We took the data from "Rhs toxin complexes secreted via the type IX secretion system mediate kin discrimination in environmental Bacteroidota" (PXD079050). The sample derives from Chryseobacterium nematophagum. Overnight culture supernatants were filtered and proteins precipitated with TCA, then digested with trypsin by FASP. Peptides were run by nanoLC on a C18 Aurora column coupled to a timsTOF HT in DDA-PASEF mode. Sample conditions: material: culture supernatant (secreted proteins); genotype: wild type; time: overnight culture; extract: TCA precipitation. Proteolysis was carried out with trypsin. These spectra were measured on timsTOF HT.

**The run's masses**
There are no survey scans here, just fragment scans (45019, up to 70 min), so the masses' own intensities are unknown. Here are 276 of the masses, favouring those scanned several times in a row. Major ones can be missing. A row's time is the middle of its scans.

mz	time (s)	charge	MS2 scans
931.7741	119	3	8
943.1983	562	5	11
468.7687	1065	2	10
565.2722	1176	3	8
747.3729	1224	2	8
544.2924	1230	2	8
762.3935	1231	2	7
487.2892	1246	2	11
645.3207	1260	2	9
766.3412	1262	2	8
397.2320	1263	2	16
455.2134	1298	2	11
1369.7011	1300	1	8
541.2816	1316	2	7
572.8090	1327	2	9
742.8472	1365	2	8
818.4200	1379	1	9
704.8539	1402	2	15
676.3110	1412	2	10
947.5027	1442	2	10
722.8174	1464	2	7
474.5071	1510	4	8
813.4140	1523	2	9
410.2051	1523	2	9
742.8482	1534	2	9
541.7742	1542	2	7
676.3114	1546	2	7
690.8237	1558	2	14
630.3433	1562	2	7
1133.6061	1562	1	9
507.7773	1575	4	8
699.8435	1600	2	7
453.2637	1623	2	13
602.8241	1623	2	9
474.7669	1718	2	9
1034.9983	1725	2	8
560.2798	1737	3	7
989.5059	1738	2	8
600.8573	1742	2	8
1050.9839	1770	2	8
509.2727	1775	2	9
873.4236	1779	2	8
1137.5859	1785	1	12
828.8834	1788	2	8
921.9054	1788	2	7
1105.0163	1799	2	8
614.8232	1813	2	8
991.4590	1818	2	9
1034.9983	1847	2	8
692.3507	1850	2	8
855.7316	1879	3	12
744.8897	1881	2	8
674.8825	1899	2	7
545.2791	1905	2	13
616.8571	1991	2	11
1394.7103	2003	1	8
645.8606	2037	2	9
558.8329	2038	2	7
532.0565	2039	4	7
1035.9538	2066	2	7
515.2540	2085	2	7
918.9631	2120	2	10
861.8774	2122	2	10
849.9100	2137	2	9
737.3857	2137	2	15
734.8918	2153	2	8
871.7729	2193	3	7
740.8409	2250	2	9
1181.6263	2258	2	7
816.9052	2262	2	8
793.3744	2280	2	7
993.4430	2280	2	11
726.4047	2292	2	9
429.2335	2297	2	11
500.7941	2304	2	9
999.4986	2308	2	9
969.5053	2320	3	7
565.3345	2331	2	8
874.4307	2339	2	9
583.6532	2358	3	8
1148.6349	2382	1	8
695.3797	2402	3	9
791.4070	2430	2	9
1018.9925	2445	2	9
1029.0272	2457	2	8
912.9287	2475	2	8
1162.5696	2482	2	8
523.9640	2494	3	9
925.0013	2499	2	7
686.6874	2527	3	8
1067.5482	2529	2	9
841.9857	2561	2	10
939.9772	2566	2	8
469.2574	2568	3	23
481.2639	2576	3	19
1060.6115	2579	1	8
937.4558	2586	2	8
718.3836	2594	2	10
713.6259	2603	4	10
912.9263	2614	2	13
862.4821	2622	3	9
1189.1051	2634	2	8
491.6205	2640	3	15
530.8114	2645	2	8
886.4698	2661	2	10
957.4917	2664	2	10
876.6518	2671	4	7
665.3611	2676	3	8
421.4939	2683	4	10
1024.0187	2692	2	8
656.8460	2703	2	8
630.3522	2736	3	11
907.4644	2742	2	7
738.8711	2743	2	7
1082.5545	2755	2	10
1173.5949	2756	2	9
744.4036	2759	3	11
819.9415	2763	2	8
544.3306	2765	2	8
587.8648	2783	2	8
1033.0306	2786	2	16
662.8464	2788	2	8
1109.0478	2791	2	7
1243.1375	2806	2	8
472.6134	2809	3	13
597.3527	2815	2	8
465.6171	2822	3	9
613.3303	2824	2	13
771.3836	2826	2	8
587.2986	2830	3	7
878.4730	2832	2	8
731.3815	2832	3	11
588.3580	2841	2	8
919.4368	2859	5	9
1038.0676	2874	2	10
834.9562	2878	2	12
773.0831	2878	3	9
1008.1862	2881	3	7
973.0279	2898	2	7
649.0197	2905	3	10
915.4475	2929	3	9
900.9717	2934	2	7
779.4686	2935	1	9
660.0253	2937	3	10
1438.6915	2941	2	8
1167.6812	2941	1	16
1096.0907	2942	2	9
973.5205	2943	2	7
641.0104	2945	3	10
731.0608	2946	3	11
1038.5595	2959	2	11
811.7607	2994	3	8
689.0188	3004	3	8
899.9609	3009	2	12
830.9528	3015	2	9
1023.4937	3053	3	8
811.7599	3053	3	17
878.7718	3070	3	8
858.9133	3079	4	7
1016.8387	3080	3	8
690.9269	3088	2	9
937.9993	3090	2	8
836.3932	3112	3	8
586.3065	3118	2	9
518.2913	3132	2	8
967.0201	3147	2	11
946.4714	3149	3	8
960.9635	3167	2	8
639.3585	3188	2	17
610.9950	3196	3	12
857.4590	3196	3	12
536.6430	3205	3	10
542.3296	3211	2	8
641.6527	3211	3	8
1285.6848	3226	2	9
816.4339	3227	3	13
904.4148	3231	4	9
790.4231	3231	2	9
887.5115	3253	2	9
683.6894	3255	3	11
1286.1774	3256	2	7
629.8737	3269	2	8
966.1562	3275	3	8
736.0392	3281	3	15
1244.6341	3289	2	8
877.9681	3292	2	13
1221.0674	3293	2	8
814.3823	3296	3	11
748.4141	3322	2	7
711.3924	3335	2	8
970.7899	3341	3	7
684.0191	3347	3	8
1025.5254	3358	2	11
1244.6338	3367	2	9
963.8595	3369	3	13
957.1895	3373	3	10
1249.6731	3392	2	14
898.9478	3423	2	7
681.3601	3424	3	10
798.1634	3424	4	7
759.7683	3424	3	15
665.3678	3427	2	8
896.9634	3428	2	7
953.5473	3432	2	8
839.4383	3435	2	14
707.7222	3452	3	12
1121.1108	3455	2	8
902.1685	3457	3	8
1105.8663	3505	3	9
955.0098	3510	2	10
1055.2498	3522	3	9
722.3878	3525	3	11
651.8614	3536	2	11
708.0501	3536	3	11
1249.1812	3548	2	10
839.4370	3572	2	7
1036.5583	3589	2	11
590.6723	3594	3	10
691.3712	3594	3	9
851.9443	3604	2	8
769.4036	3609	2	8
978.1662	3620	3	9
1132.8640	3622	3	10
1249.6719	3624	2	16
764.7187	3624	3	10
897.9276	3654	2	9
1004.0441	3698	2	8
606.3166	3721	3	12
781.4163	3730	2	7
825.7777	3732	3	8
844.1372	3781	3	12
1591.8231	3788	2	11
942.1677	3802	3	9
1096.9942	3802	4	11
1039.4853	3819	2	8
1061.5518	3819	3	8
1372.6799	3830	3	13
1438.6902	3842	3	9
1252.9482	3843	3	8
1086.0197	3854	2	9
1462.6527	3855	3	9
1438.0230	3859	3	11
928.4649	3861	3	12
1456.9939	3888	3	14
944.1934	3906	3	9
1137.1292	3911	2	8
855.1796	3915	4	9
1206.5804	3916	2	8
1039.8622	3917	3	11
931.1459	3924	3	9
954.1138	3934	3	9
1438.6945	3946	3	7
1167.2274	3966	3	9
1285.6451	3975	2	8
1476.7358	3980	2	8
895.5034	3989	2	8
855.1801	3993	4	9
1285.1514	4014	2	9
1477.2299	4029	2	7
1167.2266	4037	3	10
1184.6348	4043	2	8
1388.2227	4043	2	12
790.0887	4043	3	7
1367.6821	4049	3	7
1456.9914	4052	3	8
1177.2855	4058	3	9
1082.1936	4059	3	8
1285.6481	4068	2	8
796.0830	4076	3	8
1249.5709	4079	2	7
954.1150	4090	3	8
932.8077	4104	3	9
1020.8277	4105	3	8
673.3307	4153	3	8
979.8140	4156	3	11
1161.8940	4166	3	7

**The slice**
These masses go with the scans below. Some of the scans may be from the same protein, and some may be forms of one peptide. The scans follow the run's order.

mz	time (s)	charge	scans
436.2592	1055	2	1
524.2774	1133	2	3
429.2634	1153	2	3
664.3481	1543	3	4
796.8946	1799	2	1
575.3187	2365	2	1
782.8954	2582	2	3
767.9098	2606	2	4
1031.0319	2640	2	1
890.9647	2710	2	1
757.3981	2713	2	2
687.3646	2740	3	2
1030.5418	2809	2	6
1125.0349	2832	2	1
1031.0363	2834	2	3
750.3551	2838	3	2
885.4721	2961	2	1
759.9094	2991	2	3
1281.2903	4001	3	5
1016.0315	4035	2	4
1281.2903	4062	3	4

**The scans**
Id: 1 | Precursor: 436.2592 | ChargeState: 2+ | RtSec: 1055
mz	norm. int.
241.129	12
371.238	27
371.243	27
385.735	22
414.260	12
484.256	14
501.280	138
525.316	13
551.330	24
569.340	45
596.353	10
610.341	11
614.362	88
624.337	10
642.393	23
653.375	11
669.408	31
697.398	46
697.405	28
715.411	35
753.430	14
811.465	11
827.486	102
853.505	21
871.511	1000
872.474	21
Ion assignments:
b2-NH3	241.129
b3	371.238
y6++	385.735
y4-NH3	484.256
y4	501.280
b5-H2O	551.330
b5	569.340
y5-H2O	596.353
y5	614.362
a6	669.408
b6	697.398
y6-NH3	753.430
precursor	871.511
Candidates:
  TRIPTQR - very high, 99%

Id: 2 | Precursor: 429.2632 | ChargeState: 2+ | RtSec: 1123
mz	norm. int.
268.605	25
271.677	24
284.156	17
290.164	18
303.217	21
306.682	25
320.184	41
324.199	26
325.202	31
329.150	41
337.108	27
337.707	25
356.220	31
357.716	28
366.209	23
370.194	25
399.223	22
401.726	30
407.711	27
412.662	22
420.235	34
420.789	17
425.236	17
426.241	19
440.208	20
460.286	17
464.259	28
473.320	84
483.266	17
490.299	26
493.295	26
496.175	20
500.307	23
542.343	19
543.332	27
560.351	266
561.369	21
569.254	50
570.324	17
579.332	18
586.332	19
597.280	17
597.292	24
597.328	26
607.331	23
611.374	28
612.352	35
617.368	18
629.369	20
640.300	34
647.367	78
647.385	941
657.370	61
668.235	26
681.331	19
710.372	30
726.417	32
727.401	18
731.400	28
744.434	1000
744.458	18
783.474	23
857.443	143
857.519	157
Ion assignments:
y5-H2O++	271.677
y2	303.217
y6++	324.199
y4	473.320
y5-H2O	542.343
y5-NH3	543.332
y5	560.351
int(PSSGLK)	570.324
y6-H2O	629.369
y6	647.385
y7-H2O	726.417
y7-NH3	727.401
y7	744.434
precursor	857.519
Candidates:
  LPSSGLKR - very high, 99%

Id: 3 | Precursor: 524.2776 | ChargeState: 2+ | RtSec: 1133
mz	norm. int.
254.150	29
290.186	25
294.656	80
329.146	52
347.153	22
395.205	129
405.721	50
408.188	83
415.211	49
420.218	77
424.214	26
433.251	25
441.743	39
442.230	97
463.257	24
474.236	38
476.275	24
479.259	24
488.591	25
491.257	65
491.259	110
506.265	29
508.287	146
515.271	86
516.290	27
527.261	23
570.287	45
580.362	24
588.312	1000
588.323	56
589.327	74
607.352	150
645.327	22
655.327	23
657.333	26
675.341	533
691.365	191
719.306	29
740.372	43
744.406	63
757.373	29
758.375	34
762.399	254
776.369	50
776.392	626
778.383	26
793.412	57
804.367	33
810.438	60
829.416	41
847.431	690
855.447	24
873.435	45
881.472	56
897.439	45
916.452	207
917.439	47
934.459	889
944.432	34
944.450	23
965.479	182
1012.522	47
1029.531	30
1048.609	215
Ion assignments:
b3-H2O	254.150
y6++	294.656
y9-H2O++	415.211
y4	420.218
y9++	424.214
b5-H2O	442.230
y5-NH3	474.236
y5	491.257
precursor-H2O++	515.271
y6	588.312
y7-H2O	657.333
y7	675.341
y8-H2O	758.375
y8	776.392
y9-H2O	829.416
y9	847.431
b10	873.435
y10-H2O	916.452
y10-NH3	917.439
y10	934.459
Candidates:
  ISATSPASGTR - very high, 99%

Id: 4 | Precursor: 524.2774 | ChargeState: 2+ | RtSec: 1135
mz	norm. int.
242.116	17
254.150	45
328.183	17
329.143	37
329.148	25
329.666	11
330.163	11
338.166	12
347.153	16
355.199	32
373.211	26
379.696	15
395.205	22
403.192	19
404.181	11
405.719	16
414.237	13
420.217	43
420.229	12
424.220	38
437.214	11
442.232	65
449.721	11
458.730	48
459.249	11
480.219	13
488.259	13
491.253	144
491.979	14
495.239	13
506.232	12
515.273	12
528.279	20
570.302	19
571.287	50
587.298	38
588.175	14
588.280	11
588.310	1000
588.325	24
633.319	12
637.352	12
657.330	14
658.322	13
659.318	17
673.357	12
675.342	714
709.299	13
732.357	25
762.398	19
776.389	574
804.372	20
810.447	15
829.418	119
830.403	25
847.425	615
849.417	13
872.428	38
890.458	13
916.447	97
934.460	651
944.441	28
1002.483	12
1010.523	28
The same precursor as scan 3 and at about the same time. Shared peaks include that scan's y4, y5, y6, y7, y8, y9, y9++ and y10.
Ion assignments:
b3-H2O	254.150
y7-NH3++	329.666
b4-H2O	355.199
b4	373.211
y8-H2O++	379.696
y4-NH3	403.192
y4	420.217
y9++	424.220
b5-H2O	442.232
y10-H2O++	458.730
y5	491.253
precursor-H2O++	515.273
y6-H2O	570.302
y6-NH3	571.287
y6	588.310
y7-H2O	657.330
y7-NH3	658.322
y7	675.342
y8	776.389
y9-H2O	829.418
y9-NH3	830.403
y9	847.425
y10-H2O	916.447
y10	934.460
Candidates:
  ISATSPASGTR - very high, 99%

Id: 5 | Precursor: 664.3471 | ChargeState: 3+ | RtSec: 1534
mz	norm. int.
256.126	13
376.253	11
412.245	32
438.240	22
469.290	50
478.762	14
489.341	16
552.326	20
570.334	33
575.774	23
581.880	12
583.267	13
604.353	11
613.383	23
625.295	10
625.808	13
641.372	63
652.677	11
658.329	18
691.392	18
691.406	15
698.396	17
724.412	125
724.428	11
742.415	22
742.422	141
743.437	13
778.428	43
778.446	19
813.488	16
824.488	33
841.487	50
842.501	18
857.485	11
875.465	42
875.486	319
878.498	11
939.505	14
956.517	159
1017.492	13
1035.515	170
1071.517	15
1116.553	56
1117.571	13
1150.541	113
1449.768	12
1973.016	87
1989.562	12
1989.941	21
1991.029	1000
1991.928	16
Ion assignments:
y3	376.253
b8-H2O++	412.245
y8++	438.240
b4	469.290
b9++	478.762
y4	489.341
b5-H2O	552.326
b5	570.334
y10++	575.774
b6	641.372
y6	691.392
b7-H2O	724.412
b7	742.422
y7	778.428
b8	841.487
y8-H2O	857.485
y8	875.486
b9-NH3	939.505
b9	956.517
y9-H2O	1017.492
y9	1035.515
b10	1116.553
y10	1150.541
precursor	1991.029
Candidates:
  RQAITATVDC[Carbamidomethyl]PSSDITKK - very high, 99%

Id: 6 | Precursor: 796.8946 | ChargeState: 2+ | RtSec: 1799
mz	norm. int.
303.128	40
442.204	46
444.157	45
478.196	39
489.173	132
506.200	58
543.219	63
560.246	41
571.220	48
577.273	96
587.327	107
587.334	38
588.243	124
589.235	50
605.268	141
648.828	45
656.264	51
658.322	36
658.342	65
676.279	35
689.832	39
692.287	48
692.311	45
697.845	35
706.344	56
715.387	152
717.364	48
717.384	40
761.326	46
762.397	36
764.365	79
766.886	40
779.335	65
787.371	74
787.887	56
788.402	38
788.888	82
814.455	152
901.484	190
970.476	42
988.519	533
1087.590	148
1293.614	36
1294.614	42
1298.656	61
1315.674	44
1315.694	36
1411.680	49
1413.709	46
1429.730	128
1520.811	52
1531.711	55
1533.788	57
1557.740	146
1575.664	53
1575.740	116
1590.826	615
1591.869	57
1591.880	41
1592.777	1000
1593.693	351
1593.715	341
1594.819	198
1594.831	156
Ion assignments:
b5-NH3	489.173
b5	506.200
a6	577.273
y5	587.327
b6-NH3	588.243
b6	605.268
y13++	658.342
y6	715.387
b8-H2O	761.326
b8	779.335
precursor-H2O++	787.887
y7	814.455
y8	901.484
y9	988.519
y10	1087.590
y13-NH3	1298.656
y13	1315.674
y14	1429.730
precursor	1592.777
Candidates:
  YNGGNVSSVQNALNR - very high, 99%

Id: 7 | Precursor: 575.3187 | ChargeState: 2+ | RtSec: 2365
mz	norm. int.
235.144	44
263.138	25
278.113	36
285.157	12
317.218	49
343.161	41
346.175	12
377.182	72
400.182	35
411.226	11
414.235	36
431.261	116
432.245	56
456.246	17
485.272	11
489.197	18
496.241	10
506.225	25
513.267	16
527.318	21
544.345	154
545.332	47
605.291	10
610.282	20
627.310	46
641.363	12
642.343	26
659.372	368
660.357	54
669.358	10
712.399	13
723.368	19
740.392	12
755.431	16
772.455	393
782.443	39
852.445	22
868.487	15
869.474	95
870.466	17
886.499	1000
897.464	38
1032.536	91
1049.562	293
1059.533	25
Ion assignments: no assignments
Candidates: none found
A peptide near this m/z would explain some peaks: VYNLDINGLK (2+), giving b2 263.138, y3 317.218, b3 377.182, y4 431.261, y5 544.345, b5 605.291, y6 659.372, y7 772.455, y8 886.499, y9 1049.562

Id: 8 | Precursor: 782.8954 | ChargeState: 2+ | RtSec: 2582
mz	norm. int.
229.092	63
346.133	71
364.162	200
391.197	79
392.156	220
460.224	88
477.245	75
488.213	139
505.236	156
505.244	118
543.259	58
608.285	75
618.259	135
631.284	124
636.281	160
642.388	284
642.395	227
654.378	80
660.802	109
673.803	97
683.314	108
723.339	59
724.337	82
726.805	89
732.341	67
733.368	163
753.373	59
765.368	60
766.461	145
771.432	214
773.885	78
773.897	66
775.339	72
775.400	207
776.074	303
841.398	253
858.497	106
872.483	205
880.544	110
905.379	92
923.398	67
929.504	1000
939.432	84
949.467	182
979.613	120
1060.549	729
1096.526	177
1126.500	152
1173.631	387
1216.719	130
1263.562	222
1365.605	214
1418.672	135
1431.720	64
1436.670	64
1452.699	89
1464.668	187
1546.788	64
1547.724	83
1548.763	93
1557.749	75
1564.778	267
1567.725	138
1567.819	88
Ion assignments:
b3	229.092
a4	364.162
int(GGYL)	391.197
b4	392.156
a5	477.245
b5-NH3	488.213
b5	505.244
a6	608.285
b6	636.281
y6	642.395
y7	771.432
precursor-H2O++	773.885
y8	872.483
b9-H2O	905.379
b9	923.398
y9	929.504
y10	1060.549
y11	1173.631
precursor	1564.778
Candidates:
  NGGYLMGTEPILGSR - very high, 99%

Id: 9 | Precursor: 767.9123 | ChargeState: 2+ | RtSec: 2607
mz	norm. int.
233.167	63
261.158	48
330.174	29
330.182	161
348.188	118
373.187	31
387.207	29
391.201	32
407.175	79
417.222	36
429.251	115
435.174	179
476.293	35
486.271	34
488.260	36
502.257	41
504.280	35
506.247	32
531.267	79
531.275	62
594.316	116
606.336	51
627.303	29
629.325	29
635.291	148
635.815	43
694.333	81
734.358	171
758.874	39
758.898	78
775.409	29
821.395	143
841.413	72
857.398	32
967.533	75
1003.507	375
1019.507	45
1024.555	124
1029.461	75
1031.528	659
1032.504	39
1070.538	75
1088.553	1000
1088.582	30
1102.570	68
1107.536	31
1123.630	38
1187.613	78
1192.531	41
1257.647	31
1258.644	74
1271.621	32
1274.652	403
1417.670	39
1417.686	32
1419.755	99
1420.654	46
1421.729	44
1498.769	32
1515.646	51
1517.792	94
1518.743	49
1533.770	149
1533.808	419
Ion assignments:
a2	233.167
b2	261.158
b3-H2O	330.182
b3	348.188
y4	417.222
b4-H2O	429.251
b5-H2O	486.271
y5	488.260
b5	504.280
y12++	594.316
y13-NH3++	629.325
y6	635.291
y7	734.358
precursor-H2O++	758.898
y8	821.395
y10-CH4SO	967.533
y11-CH4SO	1024.555
y10	1031.528
y11-H2O	1070.538
y11	1088.553
y12	1187.613
y13-NH3	1257.647
y13	1274.652
Candidates:
  FISVGPLSVM[Oxidation]AQGGR - very high, 99%

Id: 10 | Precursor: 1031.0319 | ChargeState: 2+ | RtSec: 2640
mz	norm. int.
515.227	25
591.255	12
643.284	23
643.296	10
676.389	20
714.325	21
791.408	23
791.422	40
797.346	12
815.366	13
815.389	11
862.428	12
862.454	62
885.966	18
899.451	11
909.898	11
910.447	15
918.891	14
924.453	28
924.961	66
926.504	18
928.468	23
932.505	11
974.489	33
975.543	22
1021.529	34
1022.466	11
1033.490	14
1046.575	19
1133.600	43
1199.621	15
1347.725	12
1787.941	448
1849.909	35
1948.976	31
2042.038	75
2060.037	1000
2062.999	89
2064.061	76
Ion assignments:
b5	515.227
b6	643.284
y6	676.389
b7	714.325
y7	791.408
b8-H2O	797.346
b8	815.366
y8	862.454
y18-NH3++	885.966
b9-H2O	910.447
b9	928.468
y19++	974.489
y9	975.543
y10	1046.575
y11	1133.600
b12	1199.621
y13	1347.725
y18	1787.941
Candidates:
  IC[Carbamidomethyl]PGSQATLSAIAN[Deamidated]SDTIIK - very high, 98%

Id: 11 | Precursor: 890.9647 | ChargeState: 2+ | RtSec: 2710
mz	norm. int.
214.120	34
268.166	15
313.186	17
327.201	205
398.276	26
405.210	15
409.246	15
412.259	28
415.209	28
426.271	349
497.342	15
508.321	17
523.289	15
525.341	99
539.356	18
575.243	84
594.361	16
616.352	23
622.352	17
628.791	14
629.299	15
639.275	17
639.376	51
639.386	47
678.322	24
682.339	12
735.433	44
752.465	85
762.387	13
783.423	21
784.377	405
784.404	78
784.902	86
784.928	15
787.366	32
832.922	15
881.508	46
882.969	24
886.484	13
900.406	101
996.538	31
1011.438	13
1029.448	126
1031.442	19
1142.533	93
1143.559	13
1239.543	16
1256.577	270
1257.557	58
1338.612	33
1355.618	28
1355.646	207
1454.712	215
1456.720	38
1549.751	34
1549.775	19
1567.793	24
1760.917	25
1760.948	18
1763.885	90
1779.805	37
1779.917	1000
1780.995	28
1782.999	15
Ion assignments:
b2	214.120
int(VVN)	313.186
b3	327.201
a4	398.276
b4-NH3	409.246
y3	415.209
b4	426.271
a5	497.342
b5	525.341
y4	575.243
b6-NH3	622.352
y10++	628.791
y10++ M+1	629.299
int(PIC[Carbamidomethyl]HM)	639.275
b6	639.386
y11++	678.322
b7-NH3	735.433
b7	752.465
y13++	784.404
y13++ M+1	784.902
b8	881.508
y7	900.406
b9	996.538
y8-H2O	1011.438
y8	1029.448
y9	1142.533
y10-NH3	1239.543
y10	1256.577
y11-NH3	1338.612
y11	1355.646
y12	1454.712
y13-H2O	1549.775
y13	1567.793
Candidates:
  NVIVVNIEDPIC[Carbamidomethyl]HMK - very high, 99%

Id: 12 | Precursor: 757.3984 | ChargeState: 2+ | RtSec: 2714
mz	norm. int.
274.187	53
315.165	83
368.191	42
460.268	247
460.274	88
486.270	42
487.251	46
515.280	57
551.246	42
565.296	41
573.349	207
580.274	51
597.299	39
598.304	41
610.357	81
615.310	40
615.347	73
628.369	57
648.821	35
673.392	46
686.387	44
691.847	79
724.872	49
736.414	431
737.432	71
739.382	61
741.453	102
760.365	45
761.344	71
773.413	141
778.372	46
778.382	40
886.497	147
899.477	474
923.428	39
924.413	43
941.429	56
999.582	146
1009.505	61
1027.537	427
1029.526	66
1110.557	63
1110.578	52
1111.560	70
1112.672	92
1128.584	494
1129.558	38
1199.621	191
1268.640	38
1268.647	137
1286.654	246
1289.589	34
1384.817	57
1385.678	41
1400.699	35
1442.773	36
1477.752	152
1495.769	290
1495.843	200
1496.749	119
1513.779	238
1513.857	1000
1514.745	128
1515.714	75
Ion assignments:
y2	274.187
b3	315.165
b4-H2O	368.191
y3	460.268
b5	487.251
y4	573.349
b6-H2O	597.299
b6	615.310
y11-H2O++	691.847
y5	736.414
b7-H2O	760.365
b7-NH3	761.344
b7	778.372
y6	899.477
b8-H2O	923.428
b8-NH3	924.413
b8	941.429
y7	1027.537
y8-H2O	1110.578
y8-NH3	1111.560
y8	1128.584
y9	1199.621
y10-H2O	1268.640
y10	1286.654
y11	1400.699
precursor	1513.779
Candidates:
  LNSATQYYIWVR - very high, 99%
Likely co-fragmented peptide: SYKIFDESGKLILSAPLGSNK (3+), giving y6 615.347, y7 686.387, y8 773.413, y9 886.497, y10 999.582, y11 1112.672, b11 1268.647, y14 1384.817, y15 1513.857

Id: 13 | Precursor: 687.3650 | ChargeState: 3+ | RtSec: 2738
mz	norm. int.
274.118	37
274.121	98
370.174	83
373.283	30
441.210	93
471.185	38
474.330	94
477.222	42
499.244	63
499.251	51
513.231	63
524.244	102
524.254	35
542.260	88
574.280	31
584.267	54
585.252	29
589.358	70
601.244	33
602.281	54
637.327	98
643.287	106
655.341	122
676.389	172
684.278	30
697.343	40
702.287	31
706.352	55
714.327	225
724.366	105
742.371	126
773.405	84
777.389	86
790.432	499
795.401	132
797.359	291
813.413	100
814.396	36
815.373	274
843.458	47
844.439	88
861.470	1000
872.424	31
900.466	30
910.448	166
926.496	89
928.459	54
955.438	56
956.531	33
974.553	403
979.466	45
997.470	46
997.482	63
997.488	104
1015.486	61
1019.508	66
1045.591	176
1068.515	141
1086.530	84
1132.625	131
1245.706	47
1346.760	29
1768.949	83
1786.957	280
Against scan 10, this peptide measures about 0.98 Da lighter. The peaks in common include that scan's b6, b7, b8, b9 and y6. Shifted by that mass: that scan's y7 to 790.432, y8 to 861.470, y9 to 974.553, y10 to 1045.591, y11 to 1132.625.
Ion assignments:
b2	274.121
int(PGSQ)	370.174
y3	373.283
int(PGSQA)	441.210
y4	474.330
int(PGSQAT)	542.260
y5	589.358
b6	643.287
y6	676.389
b7	714.327
y7-NH3	773.405
y7	790.432
b8-H2O	797.359
b8	815.373
y8-H2O	843.458
y8-NH3	844.439
y8	861.470
a9	900.466
b9-H2O	910.448
b9	928.459
y9	974.553
b10-H2O	997.482
b10	1015.486
y10	1045.591
b11-H2O	1068.515
b11	1086.530
y11	1132.625
y12	1245.706
y13	1346.760
y18-H2O	1768.949
y18	1786.957
Candidates:
  IC[Carbamidomethyl]PGSQATLSAIANSDTIIK - very high, 99%

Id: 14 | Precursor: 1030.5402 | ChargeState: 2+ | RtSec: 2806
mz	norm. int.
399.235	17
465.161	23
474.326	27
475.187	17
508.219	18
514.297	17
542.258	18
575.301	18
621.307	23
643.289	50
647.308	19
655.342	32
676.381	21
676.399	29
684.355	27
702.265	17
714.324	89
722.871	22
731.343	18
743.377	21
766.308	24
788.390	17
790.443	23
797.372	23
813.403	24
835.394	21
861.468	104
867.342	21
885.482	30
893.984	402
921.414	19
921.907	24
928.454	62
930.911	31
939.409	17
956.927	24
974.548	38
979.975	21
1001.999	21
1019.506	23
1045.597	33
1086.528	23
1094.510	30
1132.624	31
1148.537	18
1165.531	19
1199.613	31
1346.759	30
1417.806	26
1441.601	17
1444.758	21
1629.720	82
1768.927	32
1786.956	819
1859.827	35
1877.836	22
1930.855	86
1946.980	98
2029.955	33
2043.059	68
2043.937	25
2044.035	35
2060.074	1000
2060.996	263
The same neutral mass as scan 13, in a different charge state. Recurring here: that scan's y6, y7, y8, y9, y10, y11, y13 and y18.
Ion assignments:
y4	474.326
y10-H2O++	514.297
int(PGSQAT)	542.258
b6	643.289
y6	676.381
b7	714.324
y7	790.443
b8-H2O	797.372
y8	861.468
y18-NH3++	885.482
y18++	893.984
b9	928.454
y9	974.548
y10	1045.597
b11	1086.528
y11	1132.624
b12	1199.613
y13	1346.759
y14	1417.806
y18-H2O	1768.927
y18	1786.956
y19	1946.980
precursor	2060.074
Candidates:
  IC[Carbamidomethyl]PGSQATLSAIANSDTIIK - very high, 99%

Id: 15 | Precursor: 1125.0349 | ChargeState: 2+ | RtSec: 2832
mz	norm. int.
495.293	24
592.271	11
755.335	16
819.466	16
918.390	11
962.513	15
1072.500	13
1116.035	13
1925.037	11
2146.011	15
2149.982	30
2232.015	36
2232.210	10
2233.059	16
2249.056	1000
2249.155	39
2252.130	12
Ion assignments:
b5	495.293
y5	592.271
y6	755.335
b8	819.466
y7	918.390
precursor-H2O++	1116.035
y18	2149.982
precursor	2249.056
Candidates:
  VPAINPLNGYEYYYSTDNR - high, 90%

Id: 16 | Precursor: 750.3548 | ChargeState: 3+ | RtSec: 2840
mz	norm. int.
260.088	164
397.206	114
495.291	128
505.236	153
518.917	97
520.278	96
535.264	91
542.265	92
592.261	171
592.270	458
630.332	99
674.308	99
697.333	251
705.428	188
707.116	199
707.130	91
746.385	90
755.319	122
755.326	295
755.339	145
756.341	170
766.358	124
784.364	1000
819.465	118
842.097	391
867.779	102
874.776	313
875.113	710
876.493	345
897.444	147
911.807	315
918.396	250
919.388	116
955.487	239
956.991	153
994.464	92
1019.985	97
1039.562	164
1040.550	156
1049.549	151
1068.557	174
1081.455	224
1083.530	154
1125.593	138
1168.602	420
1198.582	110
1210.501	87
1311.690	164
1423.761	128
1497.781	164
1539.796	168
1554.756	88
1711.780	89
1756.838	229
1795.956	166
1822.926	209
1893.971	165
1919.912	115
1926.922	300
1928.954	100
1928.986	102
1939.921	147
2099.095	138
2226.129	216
The same neutral mass as scan 15, at another charge and at about the same time. The peaks in common include scan 15's b5, b8, y5, y6 and y7.
Ion assignments:
b5	495.291
y4	505.236
y5	592.270
b7	705.428
y6	755.326
b8	819.465
b9	876.493
y7	918.396
b10	1039.562
y8	1081.455
b11	1168.602
y9	1210.501
Candidates:
  VPAINPLNGYEYYYSTDNR - very high, 99%
Likely co-fragmented peptide: DGSLVERPTIGLSDKDIDWLSYHYSK (4+), giving b3 260.088, y3 397.206, y5 697.333, y6 784.364, y7 897.444, b9 955.487, y8 1083.530, b11 1125.593, y12 1554.756, y16 1926.922

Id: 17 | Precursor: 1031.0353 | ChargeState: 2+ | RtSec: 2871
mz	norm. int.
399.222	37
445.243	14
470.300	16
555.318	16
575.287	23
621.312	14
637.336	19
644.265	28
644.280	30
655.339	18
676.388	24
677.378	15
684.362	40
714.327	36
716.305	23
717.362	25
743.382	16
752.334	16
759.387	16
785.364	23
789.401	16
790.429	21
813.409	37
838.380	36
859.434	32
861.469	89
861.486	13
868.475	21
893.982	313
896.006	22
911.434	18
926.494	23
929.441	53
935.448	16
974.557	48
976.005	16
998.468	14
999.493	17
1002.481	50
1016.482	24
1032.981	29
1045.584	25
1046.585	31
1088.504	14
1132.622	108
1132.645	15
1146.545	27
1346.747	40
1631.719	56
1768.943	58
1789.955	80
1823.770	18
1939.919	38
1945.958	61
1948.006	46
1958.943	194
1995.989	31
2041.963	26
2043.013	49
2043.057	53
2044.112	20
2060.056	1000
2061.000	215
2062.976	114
Ion assignments:
y6	676.388
b7	714.327
y7	790.429
y8	861.469
y18++	893.982
b9-NH3	911.434
y9	974.557
b10-NH3	998.468
y10	1045.584
y10 M+1	1046.585
y11	1132.622
y13	1346.747
y18-H2O	1768.943
Candidates:
  IC[Carbamidomethyl]PGSQATLSAIANSDTIIK with an M+1 precursor - very low, 15%
  IC[Carbamidomethyl]PGSQ[Deamidated]ATLSAIANSDTIIK - very low, 10%
Deamidation and a 13C precursor both add about 1 Da.

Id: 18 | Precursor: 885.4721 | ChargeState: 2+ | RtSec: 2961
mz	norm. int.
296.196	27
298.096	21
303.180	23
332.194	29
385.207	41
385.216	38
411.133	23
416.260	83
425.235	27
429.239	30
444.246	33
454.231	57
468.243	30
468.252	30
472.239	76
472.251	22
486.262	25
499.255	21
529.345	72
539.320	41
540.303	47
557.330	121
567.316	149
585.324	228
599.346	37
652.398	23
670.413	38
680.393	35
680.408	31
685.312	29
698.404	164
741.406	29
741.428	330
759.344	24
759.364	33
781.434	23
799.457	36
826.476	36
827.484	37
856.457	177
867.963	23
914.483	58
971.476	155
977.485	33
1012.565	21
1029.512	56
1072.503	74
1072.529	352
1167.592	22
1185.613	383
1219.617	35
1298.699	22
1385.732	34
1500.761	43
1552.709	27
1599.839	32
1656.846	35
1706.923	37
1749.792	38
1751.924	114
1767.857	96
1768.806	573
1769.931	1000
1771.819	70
Ion assignments:
y2	303.180
b4	385.207
y3	416.260
a5	444.246
b5-H2O	454.231
b5	472.239
y4	529.345
a6	557.330
b6-H2O	567.316
b6	585.324
a7	670.413
b7-H2O	680.393
b7	698.404
y6	741.428
b8-H2O	781.434
b8	799.457
y7	856.457
b9	914.483
y8	971.476
b10	1029.512
y9	1072.529
y10-H2O	1167.592
y10	1185.613
y11	1298.699
y12	1385.732
y13	1500.761
y14	1599.839
y15	1656.846
precursor	1769.931
Candidates:
  LGVDSIITDDPDLIQR - very high, 99%
Likely co-fragmented peptide: LGAGAELM[Oxidation]WPGNIIQGK (2+), giving y3 332.194, b6 499.255, y8 826.476, y9 1012.565

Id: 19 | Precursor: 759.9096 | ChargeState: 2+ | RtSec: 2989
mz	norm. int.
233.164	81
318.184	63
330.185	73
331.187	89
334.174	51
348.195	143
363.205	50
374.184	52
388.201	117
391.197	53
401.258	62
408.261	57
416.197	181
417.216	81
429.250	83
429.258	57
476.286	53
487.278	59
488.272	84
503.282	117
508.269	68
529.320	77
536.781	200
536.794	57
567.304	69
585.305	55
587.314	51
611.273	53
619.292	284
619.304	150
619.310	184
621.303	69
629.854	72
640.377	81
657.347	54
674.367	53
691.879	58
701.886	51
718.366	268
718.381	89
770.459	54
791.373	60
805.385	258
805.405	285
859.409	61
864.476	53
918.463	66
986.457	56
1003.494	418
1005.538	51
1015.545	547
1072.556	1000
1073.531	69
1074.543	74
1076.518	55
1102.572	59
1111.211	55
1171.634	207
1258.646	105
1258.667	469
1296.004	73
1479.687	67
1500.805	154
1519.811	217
Against scan 9, this peptide measures about 16.01 Da lighter. Recurring here: that scan's b3 and y4. Moved by the same mass: scan 9's y6 to 619.292, y7 to 718.366, y8 to 805.405, y10 to 1015.545, y11 to 1072.556.
Ion assignments:
a2	233.164
b3-H2O	330.185
b3	348.195
y4	417.216
b4-H2O	429.250
y10++	508.269
y11++	536.781
y6	619.292
y7	718.366
y8	805.405
y10	1015.545
y11	1072.556
y12	1171.634
y13	1258.667
Candidates:
  FISVGPLSVMAQGGR - very high, 99%

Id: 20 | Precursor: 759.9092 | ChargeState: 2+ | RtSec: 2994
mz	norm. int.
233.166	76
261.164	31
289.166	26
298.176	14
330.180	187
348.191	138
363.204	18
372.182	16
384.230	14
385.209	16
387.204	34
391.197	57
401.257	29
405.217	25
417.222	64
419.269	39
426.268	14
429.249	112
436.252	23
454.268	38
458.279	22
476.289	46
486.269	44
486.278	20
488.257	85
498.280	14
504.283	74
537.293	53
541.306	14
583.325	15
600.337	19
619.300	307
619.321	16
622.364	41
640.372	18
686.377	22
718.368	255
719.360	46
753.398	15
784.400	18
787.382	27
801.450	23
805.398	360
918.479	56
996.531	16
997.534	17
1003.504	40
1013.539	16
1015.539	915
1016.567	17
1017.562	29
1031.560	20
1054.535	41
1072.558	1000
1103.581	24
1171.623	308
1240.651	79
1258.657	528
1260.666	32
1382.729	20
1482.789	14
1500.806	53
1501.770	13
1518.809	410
The same precursor as scan 19 and at about the same time. Recurring here: scan 19's y4, y6, y7, y8, y10, y11, y12 and y13.
Ion assignments:
a2	233.166
b2	261.164
y3	289.166
int(PLS)	298.176
b3-H2O	330.180
b3	348.191
y4	417.222
b4-H2O	429.249
a5	476.289
b5-H2O	486.269
y5	488.257
b5	504.283
b6-H2O	583.325
y6	619.300
y14++	686.377
y7	718.368
y8-H2O	787.382
b8	801.450
y8	805.398
y9	918.479
y10-H2O	997.534
b10-H2O	1013.539
y10	1015.539
b10	1031.560
y11-H2O	1054.535
y11	1072.558
y12	1171.623
y13-H2O	1240.651
y13	1258.657
precursor	1518.809
Candidates:
  FISVGPLSVMAQGGR - very high, 99%

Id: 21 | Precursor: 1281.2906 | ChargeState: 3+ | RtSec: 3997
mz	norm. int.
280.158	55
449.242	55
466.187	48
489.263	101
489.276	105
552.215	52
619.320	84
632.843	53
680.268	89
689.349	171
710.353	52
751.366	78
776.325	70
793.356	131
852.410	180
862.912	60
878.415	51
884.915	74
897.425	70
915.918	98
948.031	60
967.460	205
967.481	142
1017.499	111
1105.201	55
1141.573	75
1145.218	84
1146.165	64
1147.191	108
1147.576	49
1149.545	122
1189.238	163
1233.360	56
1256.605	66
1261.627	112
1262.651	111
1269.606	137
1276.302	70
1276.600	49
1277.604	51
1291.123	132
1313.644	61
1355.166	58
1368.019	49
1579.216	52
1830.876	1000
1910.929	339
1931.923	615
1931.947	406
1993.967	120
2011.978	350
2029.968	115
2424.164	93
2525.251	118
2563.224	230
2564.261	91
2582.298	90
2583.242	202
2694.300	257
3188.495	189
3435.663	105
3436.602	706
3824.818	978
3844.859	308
Ion assignments:
int(TFVT)	449.242
y5	489.263
b4	552.215
b5	680.268
y7	689.349
b6-NH3	776.325
b6	793.356
y8	852.410
b11	1261.627
y25++	1291.123
y17	1830.876
b18	1910.929
y18	1931.923
b19-H2O	1993.967
b19	2011.978
y25-H2O	2563.224
y26	2694.300
Candidates:
  WYDSQIGGQLLGTGSTFVTPSITNTTTYYAEAAAEK - high, 90%

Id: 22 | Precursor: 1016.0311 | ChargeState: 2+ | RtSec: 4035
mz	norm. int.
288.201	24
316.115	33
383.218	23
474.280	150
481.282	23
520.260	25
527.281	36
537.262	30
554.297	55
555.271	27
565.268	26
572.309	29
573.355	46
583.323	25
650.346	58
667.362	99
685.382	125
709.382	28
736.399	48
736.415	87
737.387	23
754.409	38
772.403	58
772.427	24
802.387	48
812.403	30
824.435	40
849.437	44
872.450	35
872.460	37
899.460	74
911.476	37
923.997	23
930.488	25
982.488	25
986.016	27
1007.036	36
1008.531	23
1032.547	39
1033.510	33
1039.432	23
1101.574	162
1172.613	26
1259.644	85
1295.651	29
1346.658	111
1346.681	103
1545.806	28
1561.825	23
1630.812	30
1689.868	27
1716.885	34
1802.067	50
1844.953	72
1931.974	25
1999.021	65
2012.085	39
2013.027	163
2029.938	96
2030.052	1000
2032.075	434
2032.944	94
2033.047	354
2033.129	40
Ion assignments:
y2	288.201
y3	474.280
b6-H2O	554.297
b6-NH3	555.271
b6	572.309
y4	573.355
b7	685.382
y5	736.415
b8-H2O	754.409
b8	772.427
y15++	872.460
y6	899.460
b10	930.488
precursor-H2O++	1007.036
y8	1101.574
y9	1172.613
y10	1259.644
b13	1295.651
y11	1346.681
y14	1630.812
y16	1844.953
Candidates:
  SVTLGNLSSATTYYVWIR - very high, 99%

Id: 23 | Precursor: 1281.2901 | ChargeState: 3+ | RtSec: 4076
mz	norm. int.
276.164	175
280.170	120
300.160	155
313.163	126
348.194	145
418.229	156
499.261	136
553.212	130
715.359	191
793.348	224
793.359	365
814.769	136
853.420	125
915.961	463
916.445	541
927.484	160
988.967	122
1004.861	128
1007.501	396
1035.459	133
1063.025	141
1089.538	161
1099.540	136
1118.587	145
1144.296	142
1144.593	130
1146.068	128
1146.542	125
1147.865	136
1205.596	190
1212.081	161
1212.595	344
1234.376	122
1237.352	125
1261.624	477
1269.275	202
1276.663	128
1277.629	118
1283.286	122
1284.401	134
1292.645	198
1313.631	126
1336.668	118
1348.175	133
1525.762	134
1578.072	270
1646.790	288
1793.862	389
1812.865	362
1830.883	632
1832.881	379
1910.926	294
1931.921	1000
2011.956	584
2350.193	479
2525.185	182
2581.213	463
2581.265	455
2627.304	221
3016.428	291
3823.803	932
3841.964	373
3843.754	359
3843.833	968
The same precursor as scan 21. Shared peaks include scan 21's b6, b11, b18, b19, y17 and y18.
Ion assignments:
int(TFV)	348.194
y4	418.229
b6	793.348
y19-NH3++	1007.501
b9	1035.459
y20++	1089.538
y23++	1212.081
b11	1261.624
y15	1646.790
b17-H2O	1793.862
y17-H2O	1812.865
y17	1830.883
b18	1910.926
y18	1931.921
b19	2011.956
y25	2581.213
Candidates:
  WYDSQIGGQLLGTGSTFVTPSITNTTTYYAEAAAEK - high, 90%

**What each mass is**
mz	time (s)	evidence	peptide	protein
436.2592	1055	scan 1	TRIPTQR	TonB-dependent siderophore receptor (A0A3M7L5T0)
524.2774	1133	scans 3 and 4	ISATSPASGTR	T9SS C-terminal target domain-containing protein (A0A3M7L7M7)
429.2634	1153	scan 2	LPSSGLKR	T9SS C-terminal target domain-containing protein (A0A3M7L7M7)
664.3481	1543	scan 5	RQAITATVDC[Carbamidomethyl]PSSDITKK	T9SS C-terminal target domain-containing protein (A0A3M7L7M7)
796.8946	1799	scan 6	YNGGNVSSVQNALNR	hisH
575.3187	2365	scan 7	no label	-
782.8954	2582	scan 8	NGGYLMGTEPILGSR	T9SS C-terminal target domain-containing protein (A0A3M7L7M7)
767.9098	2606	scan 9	FISVGPLSVM[Oxidation]AQGGR	T9SS C-terminal target domain-containing protein (A0A3M7L7M7)
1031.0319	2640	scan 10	IC[Carbamidomethyl]PGSQATLSAIAN[Deamidated]SDTIIK	T9SS C-terminal target domain-containing protein (A0A3M7L7M7)
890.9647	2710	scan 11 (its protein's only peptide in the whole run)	NVIVVNIEDPIC[Carbamidomethyl]HMK	YHS domain-containing protein (A0A3M7LFX1) (rests on one peptide)
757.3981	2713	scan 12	LNSATQYYIWVR	T9SS C-terminal target domain-containing protein (A0A3M7L7M7)
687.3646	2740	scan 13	IC[Carbamidomethyl]PGSQATLSAIANSDTIIK	T9SS C-terminal target domain-containing protein (A0A3M7L7M7)
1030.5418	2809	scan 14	IC[Carbamidomethyl]PGSQATLSAIANSDTIIK	T9SS C-terminal target domain-containing protein (A0A3M7L7M7)
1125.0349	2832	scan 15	VPAINPLNGYEYYYSTDNR	T9SS C-terminal target domain-containing protein (A0A3M7L7M7)
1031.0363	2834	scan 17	IC[Carbamidomethyl]PGSQATLSAIANSDTIIK with an M+1 precursor (only a guess)	T9SS C-terminal target domain-containing protein (A0A3M7L7M7), if the peptide is right
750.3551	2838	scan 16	VPAINPLNGYEYYYSTDNR	T9SS C-terminal target domain-containing protein (A0A3M7L7M7)
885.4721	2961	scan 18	LGVDSIITDDPDLIQR	hisH
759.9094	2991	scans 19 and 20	FISVGPLSVMAQGGR	T9SS C-terminal target domain-containing protein (A0A3M7L7M7)
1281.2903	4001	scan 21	WYDSQIGGQLLGTGSTFVTPSITNTTTYYAEAAAEK	T9SS C-terminal target domain-containing protein (A0A3M7L7M7)
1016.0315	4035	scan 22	SVTLGNLSSATTYYVWIR	T9SS C-terminal target domain-containing protein (A0A3M7L7M7)
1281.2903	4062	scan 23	WYDSQIGGQLLGTGSTFVTPSITNTTTYYAEAAAEK	T9SS C-terminal target domain-containing protein (A0A3M7L7M7)

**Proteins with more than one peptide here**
- Scans 2, 3, 4, 5, 8, 9, 10, 12, 13, 14, 15, 16, 19, 20, 21, 22 and 23: 10 peptides of T9SS C-terminal target domain-containing protein (D1632_13480, A0A3M7L7M7). These scans cover residues 182-196, 279-297, 319-330, 385-395, 566-583, 617-687, 773-780 and 822-839 of its 913 residues. Scan 17 may belong here too.
- Scans 6 and 18: 2 peptides of Imidazole glycerol phosphate synthase subunit HisH (hisH, A0A3M7LBF8). These scans cover residues 7-37 of its 192 residues.